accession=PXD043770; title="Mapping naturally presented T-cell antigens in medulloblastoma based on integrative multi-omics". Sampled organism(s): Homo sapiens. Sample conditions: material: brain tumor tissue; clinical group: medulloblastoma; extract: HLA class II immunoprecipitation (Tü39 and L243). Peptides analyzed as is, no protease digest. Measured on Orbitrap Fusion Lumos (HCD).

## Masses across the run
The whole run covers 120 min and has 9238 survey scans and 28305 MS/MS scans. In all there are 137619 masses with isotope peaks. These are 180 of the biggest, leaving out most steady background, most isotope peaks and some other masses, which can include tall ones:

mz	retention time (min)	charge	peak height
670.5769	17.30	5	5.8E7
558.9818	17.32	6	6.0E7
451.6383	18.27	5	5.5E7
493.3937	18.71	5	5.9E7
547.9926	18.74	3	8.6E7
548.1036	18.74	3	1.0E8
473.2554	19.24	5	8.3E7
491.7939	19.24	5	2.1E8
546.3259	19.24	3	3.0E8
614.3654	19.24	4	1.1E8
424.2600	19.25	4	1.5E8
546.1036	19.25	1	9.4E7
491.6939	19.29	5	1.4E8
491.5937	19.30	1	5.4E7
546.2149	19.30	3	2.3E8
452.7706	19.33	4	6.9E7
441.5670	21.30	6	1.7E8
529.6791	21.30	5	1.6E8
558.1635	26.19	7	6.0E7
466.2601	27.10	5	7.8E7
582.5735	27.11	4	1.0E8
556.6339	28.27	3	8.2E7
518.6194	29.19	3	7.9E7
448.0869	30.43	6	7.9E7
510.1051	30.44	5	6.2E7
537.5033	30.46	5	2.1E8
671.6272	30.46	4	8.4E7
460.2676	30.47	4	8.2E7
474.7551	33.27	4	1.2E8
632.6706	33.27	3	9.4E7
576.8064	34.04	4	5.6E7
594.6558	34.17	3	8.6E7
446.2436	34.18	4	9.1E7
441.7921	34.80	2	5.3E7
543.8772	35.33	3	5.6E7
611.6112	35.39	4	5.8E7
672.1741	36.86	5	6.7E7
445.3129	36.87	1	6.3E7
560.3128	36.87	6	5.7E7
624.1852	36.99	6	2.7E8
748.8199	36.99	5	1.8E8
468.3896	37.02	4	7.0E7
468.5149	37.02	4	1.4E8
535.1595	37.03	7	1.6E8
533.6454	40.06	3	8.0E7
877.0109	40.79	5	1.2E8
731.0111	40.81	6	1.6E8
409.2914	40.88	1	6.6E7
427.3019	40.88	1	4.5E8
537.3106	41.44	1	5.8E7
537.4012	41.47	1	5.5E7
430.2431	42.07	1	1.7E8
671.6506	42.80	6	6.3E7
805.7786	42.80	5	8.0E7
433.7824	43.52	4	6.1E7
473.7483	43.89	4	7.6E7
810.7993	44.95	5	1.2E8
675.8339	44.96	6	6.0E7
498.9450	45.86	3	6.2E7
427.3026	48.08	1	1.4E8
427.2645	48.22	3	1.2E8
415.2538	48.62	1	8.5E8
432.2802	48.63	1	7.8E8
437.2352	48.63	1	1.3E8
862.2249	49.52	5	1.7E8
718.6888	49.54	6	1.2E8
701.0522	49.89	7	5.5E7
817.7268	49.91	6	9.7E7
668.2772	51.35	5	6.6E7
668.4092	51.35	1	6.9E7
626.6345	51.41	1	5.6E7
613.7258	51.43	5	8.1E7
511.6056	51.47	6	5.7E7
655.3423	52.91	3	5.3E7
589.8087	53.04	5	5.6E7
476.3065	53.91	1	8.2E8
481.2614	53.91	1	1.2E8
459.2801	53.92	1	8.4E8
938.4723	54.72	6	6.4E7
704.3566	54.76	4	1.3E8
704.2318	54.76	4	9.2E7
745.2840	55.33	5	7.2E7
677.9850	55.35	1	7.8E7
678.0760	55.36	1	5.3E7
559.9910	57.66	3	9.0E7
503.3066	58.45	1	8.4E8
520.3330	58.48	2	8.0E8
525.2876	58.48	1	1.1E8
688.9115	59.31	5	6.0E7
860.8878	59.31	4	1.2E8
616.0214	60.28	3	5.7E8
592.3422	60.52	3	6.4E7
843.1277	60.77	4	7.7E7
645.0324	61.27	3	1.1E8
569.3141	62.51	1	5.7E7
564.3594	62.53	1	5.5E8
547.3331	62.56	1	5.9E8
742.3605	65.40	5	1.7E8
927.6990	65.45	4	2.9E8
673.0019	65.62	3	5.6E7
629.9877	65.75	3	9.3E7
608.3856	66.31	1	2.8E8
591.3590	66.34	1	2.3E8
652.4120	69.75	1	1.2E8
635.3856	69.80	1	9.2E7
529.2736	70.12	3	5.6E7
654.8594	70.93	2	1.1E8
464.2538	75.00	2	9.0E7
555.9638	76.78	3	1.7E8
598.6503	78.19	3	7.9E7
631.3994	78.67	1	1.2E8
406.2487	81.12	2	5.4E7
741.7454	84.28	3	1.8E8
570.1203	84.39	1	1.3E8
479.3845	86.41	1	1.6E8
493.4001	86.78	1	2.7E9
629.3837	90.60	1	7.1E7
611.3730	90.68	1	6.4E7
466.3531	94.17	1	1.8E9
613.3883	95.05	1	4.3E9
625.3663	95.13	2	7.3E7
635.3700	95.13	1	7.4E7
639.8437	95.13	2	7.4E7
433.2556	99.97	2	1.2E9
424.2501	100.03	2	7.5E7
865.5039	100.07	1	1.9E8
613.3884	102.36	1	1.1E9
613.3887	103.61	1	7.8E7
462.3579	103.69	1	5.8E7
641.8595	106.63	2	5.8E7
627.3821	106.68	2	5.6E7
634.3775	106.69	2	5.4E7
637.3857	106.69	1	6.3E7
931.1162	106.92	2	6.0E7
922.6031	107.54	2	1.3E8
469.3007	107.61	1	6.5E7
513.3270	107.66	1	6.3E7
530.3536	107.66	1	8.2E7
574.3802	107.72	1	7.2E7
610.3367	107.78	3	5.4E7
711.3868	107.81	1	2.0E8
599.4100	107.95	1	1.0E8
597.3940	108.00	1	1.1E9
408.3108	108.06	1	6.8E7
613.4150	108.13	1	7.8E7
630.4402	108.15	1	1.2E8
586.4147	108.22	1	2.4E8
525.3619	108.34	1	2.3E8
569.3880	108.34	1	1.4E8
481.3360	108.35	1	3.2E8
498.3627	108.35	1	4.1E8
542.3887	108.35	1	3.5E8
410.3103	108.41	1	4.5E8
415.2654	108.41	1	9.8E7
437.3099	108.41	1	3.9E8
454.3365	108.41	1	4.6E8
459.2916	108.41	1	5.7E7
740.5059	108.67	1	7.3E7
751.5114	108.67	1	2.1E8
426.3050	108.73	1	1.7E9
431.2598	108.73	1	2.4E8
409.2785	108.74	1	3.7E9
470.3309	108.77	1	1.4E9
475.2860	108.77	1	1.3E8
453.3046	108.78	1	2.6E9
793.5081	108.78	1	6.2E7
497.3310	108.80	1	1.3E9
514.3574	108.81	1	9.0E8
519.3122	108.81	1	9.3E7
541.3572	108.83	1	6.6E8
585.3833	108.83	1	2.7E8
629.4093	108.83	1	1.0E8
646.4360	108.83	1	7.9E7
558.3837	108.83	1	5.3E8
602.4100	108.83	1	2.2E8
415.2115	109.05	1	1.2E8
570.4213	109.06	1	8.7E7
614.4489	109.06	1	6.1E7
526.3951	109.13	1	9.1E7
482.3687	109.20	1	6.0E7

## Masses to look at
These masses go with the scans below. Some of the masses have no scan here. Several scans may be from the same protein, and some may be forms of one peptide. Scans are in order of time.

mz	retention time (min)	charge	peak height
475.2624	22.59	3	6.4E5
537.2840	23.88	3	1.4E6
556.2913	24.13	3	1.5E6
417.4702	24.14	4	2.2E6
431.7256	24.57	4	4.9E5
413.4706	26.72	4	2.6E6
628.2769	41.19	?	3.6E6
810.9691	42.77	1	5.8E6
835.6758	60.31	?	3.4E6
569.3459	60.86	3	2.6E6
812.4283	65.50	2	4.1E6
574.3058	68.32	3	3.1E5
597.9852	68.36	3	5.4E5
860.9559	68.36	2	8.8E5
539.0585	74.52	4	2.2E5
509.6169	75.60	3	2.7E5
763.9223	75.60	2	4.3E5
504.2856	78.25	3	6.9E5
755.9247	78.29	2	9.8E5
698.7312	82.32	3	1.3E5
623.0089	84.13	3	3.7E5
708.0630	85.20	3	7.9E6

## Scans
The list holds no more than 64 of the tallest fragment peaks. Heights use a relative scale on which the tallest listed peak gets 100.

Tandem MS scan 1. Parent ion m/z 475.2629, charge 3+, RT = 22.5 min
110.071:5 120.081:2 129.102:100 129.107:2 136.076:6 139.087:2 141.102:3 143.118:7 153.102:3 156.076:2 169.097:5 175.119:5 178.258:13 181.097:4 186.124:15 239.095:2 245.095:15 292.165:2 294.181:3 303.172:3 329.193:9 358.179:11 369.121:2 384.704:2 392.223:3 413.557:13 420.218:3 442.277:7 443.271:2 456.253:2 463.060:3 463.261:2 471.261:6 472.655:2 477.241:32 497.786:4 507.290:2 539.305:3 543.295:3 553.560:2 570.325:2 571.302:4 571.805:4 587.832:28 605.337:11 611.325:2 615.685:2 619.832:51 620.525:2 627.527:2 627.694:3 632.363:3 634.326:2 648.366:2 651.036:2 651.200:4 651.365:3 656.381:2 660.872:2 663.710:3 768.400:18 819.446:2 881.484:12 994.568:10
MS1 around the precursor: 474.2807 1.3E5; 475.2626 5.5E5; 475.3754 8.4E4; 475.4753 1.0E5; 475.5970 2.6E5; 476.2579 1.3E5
Potential peptides:
- GKPM[+15.9949]IIYKGGTSR [0.99]
Protein: Gelsolin (GSN, P06396)
Peak labels:
136.076,imm Y
169.097,b2-NH3
175.119,y1
186.124,b2
303.172,y6²⁺
358.179,int. PM[+15.9949]I
384.704,y7²⁺
413.557,y11³⁺
420.218,y4
456.253,y12³⁺
471.261,int. PM[+15.9949]II
477.241,y5
497.786,y9²⁺
539.305,y10-CH4SO²⁺
543.295,b5
571.302,y10²⁺
571.805,y10²⁺ isotope
587.832,y11-CH4SO²⁺
605.337,y6
619.832,y11²⁺
634.326,int. PM[+15.9949]IIY
656.381,b6
768.400,y7
819.446,b7
881.484,y8
994.568,y9

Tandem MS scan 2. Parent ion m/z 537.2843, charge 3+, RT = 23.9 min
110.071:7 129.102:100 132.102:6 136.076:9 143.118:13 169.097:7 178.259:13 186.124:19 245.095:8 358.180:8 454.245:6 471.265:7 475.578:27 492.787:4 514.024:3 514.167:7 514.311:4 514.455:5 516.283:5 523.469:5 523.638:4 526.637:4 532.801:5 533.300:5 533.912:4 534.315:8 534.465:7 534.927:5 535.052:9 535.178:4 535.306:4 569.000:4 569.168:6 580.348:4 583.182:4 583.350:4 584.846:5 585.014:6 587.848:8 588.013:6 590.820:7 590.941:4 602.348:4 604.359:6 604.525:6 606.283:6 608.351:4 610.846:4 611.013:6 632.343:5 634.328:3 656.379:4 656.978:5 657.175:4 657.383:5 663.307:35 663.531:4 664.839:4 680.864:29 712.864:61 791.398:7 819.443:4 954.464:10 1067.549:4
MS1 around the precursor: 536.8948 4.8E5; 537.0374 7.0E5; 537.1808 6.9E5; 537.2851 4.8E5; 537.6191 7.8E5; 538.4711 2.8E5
Compared with scan 1, the neutral mass is about 186.06 Da heavier. Recurring here: that scan's b2, b6 and b7. Shifted by that mass: scan 1's y4 to 606.283 (y6 here), y5 to 663.307 (y7 here), y6 to 791.398 (y8 here), y7 to 954.464 (y9 here), y8 to 1067.549 (y10 here).
Potential peptides:
- GKPM[+15.9949]IIYKGGTSREG [0.99]
Protein: Gelsolin (GSN, P06396)
Peak labels:
136.076,imm Y
169.097,b2-NH3
186.124,b2
358.180,int. PM[+15.9949]I
471.265,int. PM[+15.9949]II
475.578,y13³⁺
590.820,y11²⁺
606.283,y6
634.328,int. PM[+15.9949]IIY
656.379,b6
663.307,y7
680.864,y13-CH4SO²⁺
712.864,y13²⁺
791.398,y8
819.443,b7
954.464,y9
1067.549,y10

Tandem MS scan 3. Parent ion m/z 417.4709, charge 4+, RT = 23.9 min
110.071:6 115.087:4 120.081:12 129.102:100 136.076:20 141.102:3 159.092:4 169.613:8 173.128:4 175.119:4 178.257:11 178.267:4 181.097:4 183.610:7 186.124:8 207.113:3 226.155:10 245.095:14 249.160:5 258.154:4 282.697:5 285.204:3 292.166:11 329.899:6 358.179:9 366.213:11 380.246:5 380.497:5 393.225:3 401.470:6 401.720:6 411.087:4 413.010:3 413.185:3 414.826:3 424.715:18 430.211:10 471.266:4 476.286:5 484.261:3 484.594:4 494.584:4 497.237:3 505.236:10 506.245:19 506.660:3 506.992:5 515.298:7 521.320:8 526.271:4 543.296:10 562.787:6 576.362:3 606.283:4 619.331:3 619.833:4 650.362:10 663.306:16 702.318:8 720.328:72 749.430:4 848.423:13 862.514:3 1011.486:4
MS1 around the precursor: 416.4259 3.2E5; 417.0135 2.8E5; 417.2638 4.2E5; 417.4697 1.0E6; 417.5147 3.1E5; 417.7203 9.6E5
Compared with scan 2, this peptide measures about 57.02 Da heavier. Recurring here: scan 2's b2. Moved by the same mass, divided by the ion's charge: that scan's y6 to 663.306 (y7 here), y7 to 720.328 (y8 here), y8 to 848.423 (y9 here), y9 to 1011.486 (y10 here), y11²⁺ to 619.331 (y12²⁺ here).
Potential peptides:
- GKPM[+15.9949]IIYKGGTSREGG [0.98]
Protein: Gelsolin (GSN, P06396)
Peak labels:
136.076,imm Y
186.124,b2
226.155,int. KP
245.095,int. PM[+15.9949]
292.166,int. YK
358.179,int. PM[+15.9949]I
366.213,b4-CH4SO
401.470,precursor-CH4SO⁴⁺
401.720,precursor-CH4SO⁴⁺ isotope
413.185,b4-NH3
424.715,y9²⁺
430.211,b4
471.266,int. PM[+15.9949]II
494.584,y14³⁺
497.237,y10-H2O²⁺
505.236,y5
506.245,y10²⁺
515.298,a5
526.271,b5-NH3
543.296,b5
562.787,y11²⁺
606.283,y6
619.331,y12²⁺
619.833,y12²⁺ isotope
663.306,y7
702.318,y8-H2O
720.328,y8
848.423,y9
1011.486,y10

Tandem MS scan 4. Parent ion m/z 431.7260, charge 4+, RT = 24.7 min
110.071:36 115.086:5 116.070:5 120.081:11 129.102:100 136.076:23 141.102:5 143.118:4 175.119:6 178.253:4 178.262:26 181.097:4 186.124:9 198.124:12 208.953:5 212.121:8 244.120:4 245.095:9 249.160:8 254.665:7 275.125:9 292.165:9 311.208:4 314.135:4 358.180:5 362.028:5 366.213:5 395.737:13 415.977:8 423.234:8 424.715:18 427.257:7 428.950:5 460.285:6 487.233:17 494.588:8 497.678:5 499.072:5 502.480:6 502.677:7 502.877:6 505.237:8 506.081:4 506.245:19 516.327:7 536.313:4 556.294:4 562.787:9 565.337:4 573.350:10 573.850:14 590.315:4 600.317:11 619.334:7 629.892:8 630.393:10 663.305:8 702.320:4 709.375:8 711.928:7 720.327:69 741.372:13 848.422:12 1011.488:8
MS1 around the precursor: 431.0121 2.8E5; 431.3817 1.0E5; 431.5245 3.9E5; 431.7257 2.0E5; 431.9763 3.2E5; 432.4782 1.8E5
Relative to scan 3, the neutral mass is about 57.02 Da heavier. Shared peaks include that scan's y8, y9, y9²⁺, y10, y10²⁺, y11²⁺, y12²⁺ and y14³⁺. Shifted by that mass: scan 3's b4 to 487.233 (b5 here), b5 to 600.317 (b6 here).
Potential peptides:
- GGKPM[+15.9949]IIYKGGTSREGG [0.99]
Protein: Gelsolin (GSN, P06396)
Peak labels:
136.076,imm Y
244.120,b5²⁺
358.180,int. PM[+15.9949]I
423.234,b5-CH4SO
424.715,y9²⁺
487.233,b5
494.588,y14³⁺
505.237,y5
506.245,y10²⁺
556.294,y16³⁺
562.787,y11²⁺
600.317,b6
619.334,y12²⁺
663.305,y7
702.320,y8-H2O
709.375,y14-CH4SO²⁺
720.327,y8
741.372,y14²⁺
848.422,y9
1011.488,y10

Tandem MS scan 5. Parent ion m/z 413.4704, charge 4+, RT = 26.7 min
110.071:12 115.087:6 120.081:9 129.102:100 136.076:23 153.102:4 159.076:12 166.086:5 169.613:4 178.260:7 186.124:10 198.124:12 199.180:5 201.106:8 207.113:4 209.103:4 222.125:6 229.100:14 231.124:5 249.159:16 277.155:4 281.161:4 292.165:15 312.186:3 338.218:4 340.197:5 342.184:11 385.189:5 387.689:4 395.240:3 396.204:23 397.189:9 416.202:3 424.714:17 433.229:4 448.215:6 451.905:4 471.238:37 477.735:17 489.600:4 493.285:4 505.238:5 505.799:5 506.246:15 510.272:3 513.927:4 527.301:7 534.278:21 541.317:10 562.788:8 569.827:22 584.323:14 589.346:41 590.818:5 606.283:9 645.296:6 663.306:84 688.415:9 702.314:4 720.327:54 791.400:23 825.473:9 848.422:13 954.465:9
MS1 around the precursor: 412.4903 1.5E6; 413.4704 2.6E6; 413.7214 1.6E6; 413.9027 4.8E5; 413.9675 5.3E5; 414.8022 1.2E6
Relative to scan 2, this peptide measures about 41.02 Da heavier. Shared peaks include scan 2's y6, y7, y8, y9 and y11²⁺.
Potential peptides:
- GGKPMIIYKGGTSREG [0.98]
Protein: Gelsolin (GSN, P06396)
Peak labels:
136.076,imm Y
340.197,b4
342.184,int. PMI
387.689,y8-NH3²⁺
396.204,y8²⁺
448.215,y4
471.238,b5
477.735,y9²⁺
534.278,y10²⁺
584.323,b6
590.818,y11²⁺
606.283,y6
645.296,y7-H2O
663.306,y7
791.400,y8
954.465,y9

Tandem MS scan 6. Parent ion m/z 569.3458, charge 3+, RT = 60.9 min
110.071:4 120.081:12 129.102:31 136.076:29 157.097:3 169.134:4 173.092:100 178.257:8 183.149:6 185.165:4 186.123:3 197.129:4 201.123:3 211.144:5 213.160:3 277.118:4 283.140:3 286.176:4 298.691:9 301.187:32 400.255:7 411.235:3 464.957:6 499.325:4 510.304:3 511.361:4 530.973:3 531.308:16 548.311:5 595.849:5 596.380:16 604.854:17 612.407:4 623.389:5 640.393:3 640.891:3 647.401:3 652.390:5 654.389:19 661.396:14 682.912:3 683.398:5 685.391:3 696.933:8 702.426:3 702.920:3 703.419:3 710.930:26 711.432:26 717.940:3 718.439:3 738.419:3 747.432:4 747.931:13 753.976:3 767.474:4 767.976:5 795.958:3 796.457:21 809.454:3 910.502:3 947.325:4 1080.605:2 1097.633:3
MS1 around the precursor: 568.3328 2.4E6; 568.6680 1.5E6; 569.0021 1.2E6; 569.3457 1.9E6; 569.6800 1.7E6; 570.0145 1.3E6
Potential peptides:
- IPGGAKVIDATGKLVIPG [0.90]
Protein: Dihydropyrimidinase-related protein 5 (DPYSL5, Q9BPU6)
Peak labels:
173.092,y2
183.149,a2
211.144,b2
283.140,int. PGGA
286.176,y3
400.255,int. TGKL
411.235,int. PGGAK
510.304,int. PGGAKV
595.849,b13-H2O²⁺
604.854,b13²⁺
623.389,b7
652.390,b14-H2O²⁺
661.396,b14²⁺
682.912,y14-NH3²⁺
710.930,b15²⁺
711.432,b15²⁺ isotope
767.474,b16²⁺
767.976,b16²⁺ isotope
1080.605,b12

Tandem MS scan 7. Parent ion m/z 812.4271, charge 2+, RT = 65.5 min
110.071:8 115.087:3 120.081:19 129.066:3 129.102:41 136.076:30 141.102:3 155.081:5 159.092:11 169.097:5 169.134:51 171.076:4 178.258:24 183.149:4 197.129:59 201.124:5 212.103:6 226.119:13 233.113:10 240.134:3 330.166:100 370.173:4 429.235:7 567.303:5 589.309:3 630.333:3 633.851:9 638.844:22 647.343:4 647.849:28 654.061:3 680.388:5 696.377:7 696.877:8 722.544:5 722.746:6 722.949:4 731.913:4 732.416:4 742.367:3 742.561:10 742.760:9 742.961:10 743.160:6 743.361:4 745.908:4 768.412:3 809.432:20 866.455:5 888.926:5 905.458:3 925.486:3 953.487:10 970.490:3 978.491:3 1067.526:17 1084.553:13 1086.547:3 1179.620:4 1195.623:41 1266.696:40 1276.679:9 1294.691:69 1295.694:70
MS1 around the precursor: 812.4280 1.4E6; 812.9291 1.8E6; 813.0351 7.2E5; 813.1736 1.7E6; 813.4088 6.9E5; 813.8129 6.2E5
Potential peptides:
- [-17.0265]-QIWRIEGSNKVPVD [0.99]
Protein: Gelsolin (GSN, P06396)
Peak labels:
159.092,imm W
197.129,a2
233.113,y2
330.166,y3
429.235,y4
567.303,b4
589.309,b10-H2O²⁺
638.844,b11-H2O²⁺
647.849,b11²⁺
680.388,b5
696.377,b12²⁺
696.877,b12²⁺ isotope
745.908,b13²⁺
809.432,b6
866.455,b7
925.486,a8
953.487,b8
1067.526,b9
1195.623,b10
1266.696,a11
1276.679,b11-H2O
1294.691,b11
1295.694,b11 isotope

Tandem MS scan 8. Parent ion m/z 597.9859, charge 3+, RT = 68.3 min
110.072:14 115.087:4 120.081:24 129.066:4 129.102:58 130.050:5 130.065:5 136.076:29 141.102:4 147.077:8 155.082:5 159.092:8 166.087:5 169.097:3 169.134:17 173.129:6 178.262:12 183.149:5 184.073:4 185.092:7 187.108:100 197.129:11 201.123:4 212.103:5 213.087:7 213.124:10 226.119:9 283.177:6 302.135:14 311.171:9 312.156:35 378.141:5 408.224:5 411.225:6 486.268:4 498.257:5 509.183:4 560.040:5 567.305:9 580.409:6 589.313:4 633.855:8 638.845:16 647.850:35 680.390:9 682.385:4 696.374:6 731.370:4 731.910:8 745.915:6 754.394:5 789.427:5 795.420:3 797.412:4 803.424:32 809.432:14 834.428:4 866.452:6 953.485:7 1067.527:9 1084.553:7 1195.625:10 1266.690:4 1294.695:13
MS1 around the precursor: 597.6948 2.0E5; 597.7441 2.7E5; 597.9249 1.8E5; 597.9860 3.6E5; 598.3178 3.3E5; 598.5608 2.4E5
Against scan 7, this peptide measures about 168.10 Da heavier. Shared peaks include that scan's b7, b8, b9, b10, b11, b11²⁺, b12²⁺ and b13²⁺. Shifted by that mass: scan 7's y3 to 498.257 (y5 here).
Potential peptides:
- [-17.0265]-QIWRIEGSNKVPVDPA [0.99]
Protein: Gelsolin (GSN, P06396)
Peak labels:
159.092,imm W
169.097,y2-H2O
185.092,int. DP-CO
187.108,y2
197.129,a2
213.087,int. DP
302.135,y3
312.156,int. PVD
411.225,int. VPVD
498.257,y5
567.305,b4
589.313,b10-H2O²⁺
638.845,b11-H2O²⁺
647.850,b11²⁺
680.390,b5
696.374,b12²⁺
745.915,b13²⁺
803.424,b14²⁺
809.432,b6
866.452,b7
953.485,b8
1067.527,b9
1195.625,b10
1294.695,b11

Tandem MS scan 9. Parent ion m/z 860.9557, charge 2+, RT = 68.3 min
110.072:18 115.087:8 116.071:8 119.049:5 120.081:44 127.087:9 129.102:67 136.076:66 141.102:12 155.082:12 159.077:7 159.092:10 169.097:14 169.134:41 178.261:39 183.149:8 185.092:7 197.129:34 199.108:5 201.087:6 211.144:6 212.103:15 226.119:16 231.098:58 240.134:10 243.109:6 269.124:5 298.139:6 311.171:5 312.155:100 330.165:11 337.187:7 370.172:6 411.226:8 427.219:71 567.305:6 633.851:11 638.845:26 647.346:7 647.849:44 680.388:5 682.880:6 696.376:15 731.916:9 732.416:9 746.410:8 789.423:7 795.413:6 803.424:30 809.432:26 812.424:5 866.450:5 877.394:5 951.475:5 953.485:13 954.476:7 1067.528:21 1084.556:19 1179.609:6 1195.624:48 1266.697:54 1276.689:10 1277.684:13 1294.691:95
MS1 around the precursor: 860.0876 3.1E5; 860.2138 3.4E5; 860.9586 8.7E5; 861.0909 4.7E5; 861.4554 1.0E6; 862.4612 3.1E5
Relative to scan 8, this peptide measures about 71.04 Da lighter. Shared peaks include scan 8's b7, b8, b9, b10, b11, b11²⁺, b12²⁺ and b14²⁺. Shifted by that mass: that scan's y2 to 116.071 (y1 here), y3 to 231.098 (y2 here), y5 to 427.219 (y4 here).
Potential peptides:
- [-17.0265]-QIWRIEGSNKVPVDP [0.99]
Protein: Gelsolin (GSN, P06396)
Peak labels:
116.071,y1
159.092,imm W
197.129,a2
231.098,y2
312.155,y3-H2O
330.165,y3
411.226,int. VPVD
427.219,y4
567.305,b4
638.845,b11-H2O²⁺
647.346,y12-NH3²⁺
647.849,b11²⁺
680.388,b5
696.376,b12²⁺
803.424,b14²⁺
809.432,b6
866.450,b7
953.485,b8
1067.528,b9
1195.624,b10
1266.697,a11
1276.689,b11-H2O
1277.684,b11-H2O isotope
1294.691,b11

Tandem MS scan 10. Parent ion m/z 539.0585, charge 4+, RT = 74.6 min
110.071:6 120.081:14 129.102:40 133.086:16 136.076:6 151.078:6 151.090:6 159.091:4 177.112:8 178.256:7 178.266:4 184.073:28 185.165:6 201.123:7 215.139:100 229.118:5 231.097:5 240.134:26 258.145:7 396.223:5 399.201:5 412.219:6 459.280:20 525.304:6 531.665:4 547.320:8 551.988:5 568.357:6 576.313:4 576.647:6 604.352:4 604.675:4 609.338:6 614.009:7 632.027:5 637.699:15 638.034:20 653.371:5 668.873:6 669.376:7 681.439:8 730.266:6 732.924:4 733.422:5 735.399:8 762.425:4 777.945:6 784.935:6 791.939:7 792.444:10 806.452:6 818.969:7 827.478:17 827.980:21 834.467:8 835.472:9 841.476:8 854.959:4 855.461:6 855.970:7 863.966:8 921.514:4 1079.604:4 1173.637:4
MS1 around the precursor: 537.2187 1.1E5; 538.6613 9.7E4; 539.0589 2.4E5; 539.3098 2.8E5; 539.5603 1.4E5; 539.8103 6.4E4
Potential peptides:
- KEPGLQIWRVEKFDLVPV [0.99]
Protein: Gelsolin (GSN, P06396)
Peak labels:
120.081,imm F
159.091,imm W
215.139,y2
240.134,b2-H2O
258.145,b2
396.223,int. PGLQ
412.219,b4
525.304,b5
576.313,b14³⁺
576.647,b14³⁺ isotope
604.352,b10²⁺
614.009,b15³⁺
653.371,b6
668.873,b11²⁺
669.376,b11²⁺ isotope
732.924,b12²⁺
733.422,b12²⁺ isotope
806.452,b13²⁺
854.959,b14-H2O²⁺
855.461,b14-NH3²⁺
855.970,b14-NH3²⁺ isotope
863.966,b14²⁺

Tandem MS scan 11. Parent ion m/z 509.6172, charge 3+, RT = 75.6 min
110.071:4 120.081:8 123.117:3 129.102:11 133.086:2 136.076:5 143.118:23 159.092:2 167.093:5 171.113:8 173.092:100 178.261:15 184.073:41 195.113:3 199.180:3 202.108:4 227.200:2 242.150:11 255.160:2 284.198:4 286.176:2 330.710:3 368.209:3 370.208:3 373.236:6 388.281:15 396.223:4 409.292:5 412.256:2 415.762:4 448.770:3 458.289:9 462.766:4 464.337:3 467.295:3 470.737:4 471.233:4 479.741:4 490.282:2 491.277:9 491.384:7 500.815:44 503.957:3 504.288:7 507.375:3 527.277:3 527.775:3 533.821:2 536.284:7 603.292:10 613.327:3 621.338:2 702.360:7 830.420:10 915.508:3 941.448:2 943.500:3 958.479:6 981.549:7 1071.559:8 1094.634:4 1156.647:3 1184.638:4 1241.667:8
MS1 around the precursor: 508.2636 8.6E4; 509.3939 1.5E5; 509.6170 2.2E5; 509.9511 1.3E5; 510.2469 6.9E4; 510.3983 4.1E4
Potential peptides:
- GIIQQVGRELM[+15.9949]IPG [0.99]
Protein: Dihydropyrimidinase-related protein 5 (DPYSL5, Q9BPU6)
Peak labels:
143.118,a2
171.113,b2
173.092,y2
284.198,b3
286.176,y3
370.208,int. IQQ
412.256,b4
491.277,b9²⁺
613.327,y11-H2O²⁺
621.338,b11²⁺
981.549,b9
1094.634,b10
1241.667,b11

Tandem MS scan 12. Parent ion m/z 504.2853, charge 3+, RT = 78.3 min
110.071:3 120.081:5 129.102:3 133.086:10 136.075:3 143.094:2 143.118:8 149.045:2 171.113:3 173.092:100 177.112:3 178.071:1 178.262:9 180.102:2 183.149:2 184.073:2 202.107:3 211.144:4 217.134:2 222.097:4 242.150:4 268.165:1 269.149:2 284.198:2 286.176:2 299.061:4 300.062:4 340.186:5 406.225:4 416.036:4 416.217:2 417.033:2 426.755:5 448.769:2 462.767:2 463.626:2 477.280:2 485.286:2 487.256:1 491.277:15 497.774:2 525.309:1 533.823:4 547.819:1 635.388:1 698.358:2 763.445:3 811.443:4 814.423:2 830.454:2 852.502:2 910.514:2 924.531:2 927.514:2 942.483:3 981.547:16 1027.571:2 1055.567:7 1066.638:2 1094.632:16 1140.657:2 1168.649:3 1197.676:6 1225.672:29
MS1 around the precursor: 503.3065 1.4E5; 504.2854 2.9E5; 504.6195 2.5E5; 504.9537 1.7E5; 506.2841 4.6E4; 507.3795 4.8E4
Compared with scan 11, the neutral mass is about 16.00 Da lighter. Recurring here: that scan's b2, b3, b9, b9²⁺, b10, y2 and y3. Shifted by that mass: scan 11's b11 to 1225.672.
Potential peptides:
- GIIQQVGRELMIPG [0.99]
Protein: Dihydropyrimidinase-related protein 5 (DPYSL5, Q9BPU6)
Peak labels:
143.118,a2
171.113,b2
173.092,y2
183.149,int. IP-CO
211.144,int. IP
242.150,int. IQ
268.165,y3-H2O
284.198,b3
286.176,y3
426.755,b8²⁺
487.256,int. ELMI
491.277,b9²⁺
547.819,b10²⁺
852.502,b8
981.547,b9
1066.638,a10
1094.632,b10
1197.676,a11
1225.672,b11

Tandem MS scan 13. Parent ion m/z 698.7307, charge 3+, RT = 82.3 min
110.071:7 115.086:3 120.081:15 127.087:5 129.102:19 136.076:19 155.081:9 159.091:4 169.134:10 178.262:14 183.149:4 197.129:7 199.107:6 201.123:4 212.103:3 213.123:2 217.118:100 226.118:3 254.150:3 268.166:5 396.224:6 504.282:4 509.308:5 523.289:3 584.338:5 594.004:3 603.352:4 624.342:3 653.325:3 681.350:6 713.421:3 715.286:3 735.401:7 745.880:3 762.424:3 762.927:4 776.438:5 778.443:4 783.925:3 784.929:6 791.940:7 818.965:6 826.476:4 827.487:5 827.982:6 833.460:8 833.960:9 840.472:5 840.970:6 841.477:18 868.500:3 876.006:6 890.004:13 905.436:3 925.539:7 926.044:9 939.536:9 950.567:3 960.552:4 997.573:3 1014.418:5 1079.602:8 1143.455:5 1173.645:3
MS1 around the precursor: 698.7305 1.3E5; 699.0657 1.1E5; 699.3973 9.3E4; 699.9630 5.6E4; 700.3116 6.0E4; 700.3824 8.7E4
Potential peptides:
- PGLQIWRVEKFDLVPVPT [0.99]
Protein: Gelsolin (GSN, P06396)
Peak labels:
120.081,imm F
127.087,a2
155.081,b2
159.091,imm W
169.134,int. VP-CO
197.129,int. VP
199.107,y2-H2O
217.118,y2
268.166,b3
396.224,b4
504.282,int. VEKF
509.308,b5
735.401,b12²⁺
784.929,y13-NH3²⁺
791.940,b13²⁺
840.970,y14-H2O²⁺
841.477,b14²⁺
890.004,b15²⁺
939.536,b16²⁺
997.573,y9-H2O
1079.602,b9

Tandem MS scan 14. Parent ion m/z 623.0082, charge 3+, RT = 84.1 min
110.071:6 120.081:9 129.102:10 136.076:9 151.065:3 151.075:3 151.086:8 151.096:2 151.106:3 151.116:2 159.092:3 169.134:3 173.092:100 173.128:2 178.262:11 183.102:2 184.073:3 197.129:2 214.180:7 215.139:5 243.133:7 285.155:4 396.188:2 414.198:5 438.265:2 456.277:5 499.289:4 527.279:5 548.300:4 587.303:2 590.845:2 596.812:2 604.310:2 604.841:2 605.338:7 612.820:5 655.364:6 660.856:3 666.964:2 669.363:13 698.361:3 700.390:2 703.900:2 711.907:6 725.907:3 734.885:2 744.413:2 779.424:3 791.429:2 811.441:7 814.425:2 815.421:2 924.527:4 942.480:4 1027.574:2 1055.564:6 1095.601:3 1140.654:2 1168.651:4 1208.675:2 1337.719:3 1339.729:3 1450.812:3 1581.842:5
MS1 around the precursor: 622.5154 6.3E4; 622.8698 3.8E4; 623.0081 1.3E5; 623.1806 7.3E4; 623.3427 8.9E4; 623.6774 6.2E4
Against scan 12, the neutral mass is about 356.17 Da heavier. Shared peaks include that scan's y2. Shifted by that mass, divided by the ion's charge: scan 12's b2 to 527.279 (b5 here), b8 to 1208.675 (b11 here), b8²⁺ to 604.841 (b11²⁺ here), b9 to 1337.719 (b12 here), b9²⁺ to 669.363 (b12²⁺ here).
Potential peptides:
- IENGIIQQVGRELMIPG [0.99]
Protein: Dihydropyrimidinase-related protein 5 (DPYSL5, Q9BPU6)
Peak labels:
173.092,y2
215.139,a2
243.133,b2
285.155,int. NGI
396.188,b4-H2O
414.198,b4
499.289,a5
527.279,b5
604.841,b11²⁺
669.363,b12²⁺
725.907,b13²⁺
791.429,b14²⁺
1208.675,b11
1337.719,b12
1450.812,b13
1581.842,b14

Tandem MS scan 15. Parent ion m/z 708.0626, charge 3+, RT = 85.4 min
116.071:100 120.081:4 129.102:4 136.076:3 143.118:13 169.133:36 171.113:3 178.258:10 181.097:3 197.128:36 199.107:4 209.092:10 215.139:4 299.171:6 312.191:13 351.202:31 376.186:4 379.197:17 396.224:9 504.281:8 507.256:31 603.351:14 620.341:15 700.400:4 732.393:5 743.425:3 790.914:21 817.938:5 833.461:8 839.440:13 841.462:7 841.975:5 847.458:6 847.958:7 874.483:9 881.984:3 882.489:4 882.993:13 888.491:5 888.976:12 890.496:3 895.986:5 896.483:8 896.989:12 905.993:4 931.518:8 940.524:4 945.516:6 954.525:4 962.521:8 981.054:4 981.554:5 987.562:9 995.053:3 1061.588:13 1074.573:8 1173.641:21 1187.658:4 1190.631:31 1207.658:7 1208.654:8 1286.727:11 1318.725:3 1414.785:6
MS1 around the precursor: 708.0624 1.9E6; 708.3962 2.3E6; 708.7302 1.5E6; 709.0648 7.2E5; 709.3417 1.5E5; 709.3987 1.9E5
Potential peptides:
- EPGLQIWRVEKFDLVPVP [0.60]
Protein: Gelsolin (GSN, P06396), if the peptide is right
Peak labels:
116.071,y1
120.081,imm F
143.118,int. GL-CO
171.113,int. GL
197.128,y2-H2O
199.107,a2
209.092,b2-H2O
215.139,y2
299.171,int. GLQ
312.191,y3
376.186,int. FDL
379.197,b4-H2O
396.224,int. PGLQ
504.281,int. VEKF
507.256,b5-H2O
620.341,b6-H2O
790.914,b13-H2O²⁺
847.458,b14-H2O²⁺
847.958,b14-NH3²⁺
896.989,b15-H2O²⁺
905.993,b15²⁺
945.516,b16-H2O²⁺
954.525,b16²⁺
962.521,b8-H2O
995.053,b17-H2O²⁺
1061.588,b9-H2O
1190.631,b10-H2O
1208.654,b10
1318.725,b11-H2O

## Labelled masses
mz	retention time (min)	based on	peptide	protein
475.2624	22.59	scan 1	GKPM[+15.9949]IIYKGGTSR	GSN
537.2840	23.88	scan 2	GKPM[+15.9949]IIYKGGTSREG	GSN
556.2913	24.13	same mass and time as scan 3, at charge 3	GKPM[+15.9949]IIYKGGTSREGG	GSN
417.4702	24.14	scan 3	GKPM[+15.9949]IIYKGGTSREGG	GSN
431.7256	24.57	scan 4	GGKPM[+15.9949]IIYKGGTSREGG	GSN
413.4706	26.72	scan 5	GGKPMIIYKGGTSREG	GSN
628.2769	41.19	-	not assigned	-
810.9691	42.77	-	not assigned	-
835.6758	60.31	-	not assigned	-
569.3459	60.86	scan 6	IPGGAKVIDATGKLVIPG	DPYSL5
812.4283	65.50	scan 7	[-17.0265]-QIWRIEGSNKVPVD	GSN
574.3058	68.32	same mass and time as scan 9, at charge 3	[-17.0265]-QIWRIEGSNKVPVDP	GSN
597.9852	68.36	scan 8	[-17.0265]-QIWRIEGSNKVPVDPA	GSN
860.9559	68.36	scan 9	[-17.0265]-QIWRIEGSNKVPVDP	GSN
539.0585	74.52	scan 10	KEPGLQIWRVEKFDLVPV	GSN
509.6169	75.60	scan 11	GIIQQVGRELM[+15.9949]IPG	DPYSL5
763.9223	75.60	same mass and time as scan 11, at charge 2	GIIQQVGRELM[+15.9949]IPG	DPYSL5
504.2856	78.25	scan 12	GIIQQVGRELMIPG	DPYSL5
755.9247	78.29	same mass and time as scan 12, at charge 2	GIIQQVGRELMIPG	DPYSL5
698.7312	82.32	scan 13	PGLQIWRVEKFDLVPVPT	GSN
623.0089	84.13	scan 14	IENGIIQQVGRELMIPG	DPYSL5
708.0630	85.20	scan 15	EPGLQIWRVEKFDLVPVP (uncertain)	GSN, if the peptide is right

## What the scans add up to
- Scans 1, 2, 3, 4, 5, 7, 8, 9, 10 and 13: 10 peptides of Gelsolin (GSN, P06396). These scans cover residues 64-83, 448-463 and 540-556 of its 782 residues. Scan 15 may belong here too.
- Scans 6, 11, 12 and 14: 3 peptides of Dihydropyrimidinase-related protein 5 (DPYSL5, Q9BPU6). These scans cover residues 30-61 of its 564 residues.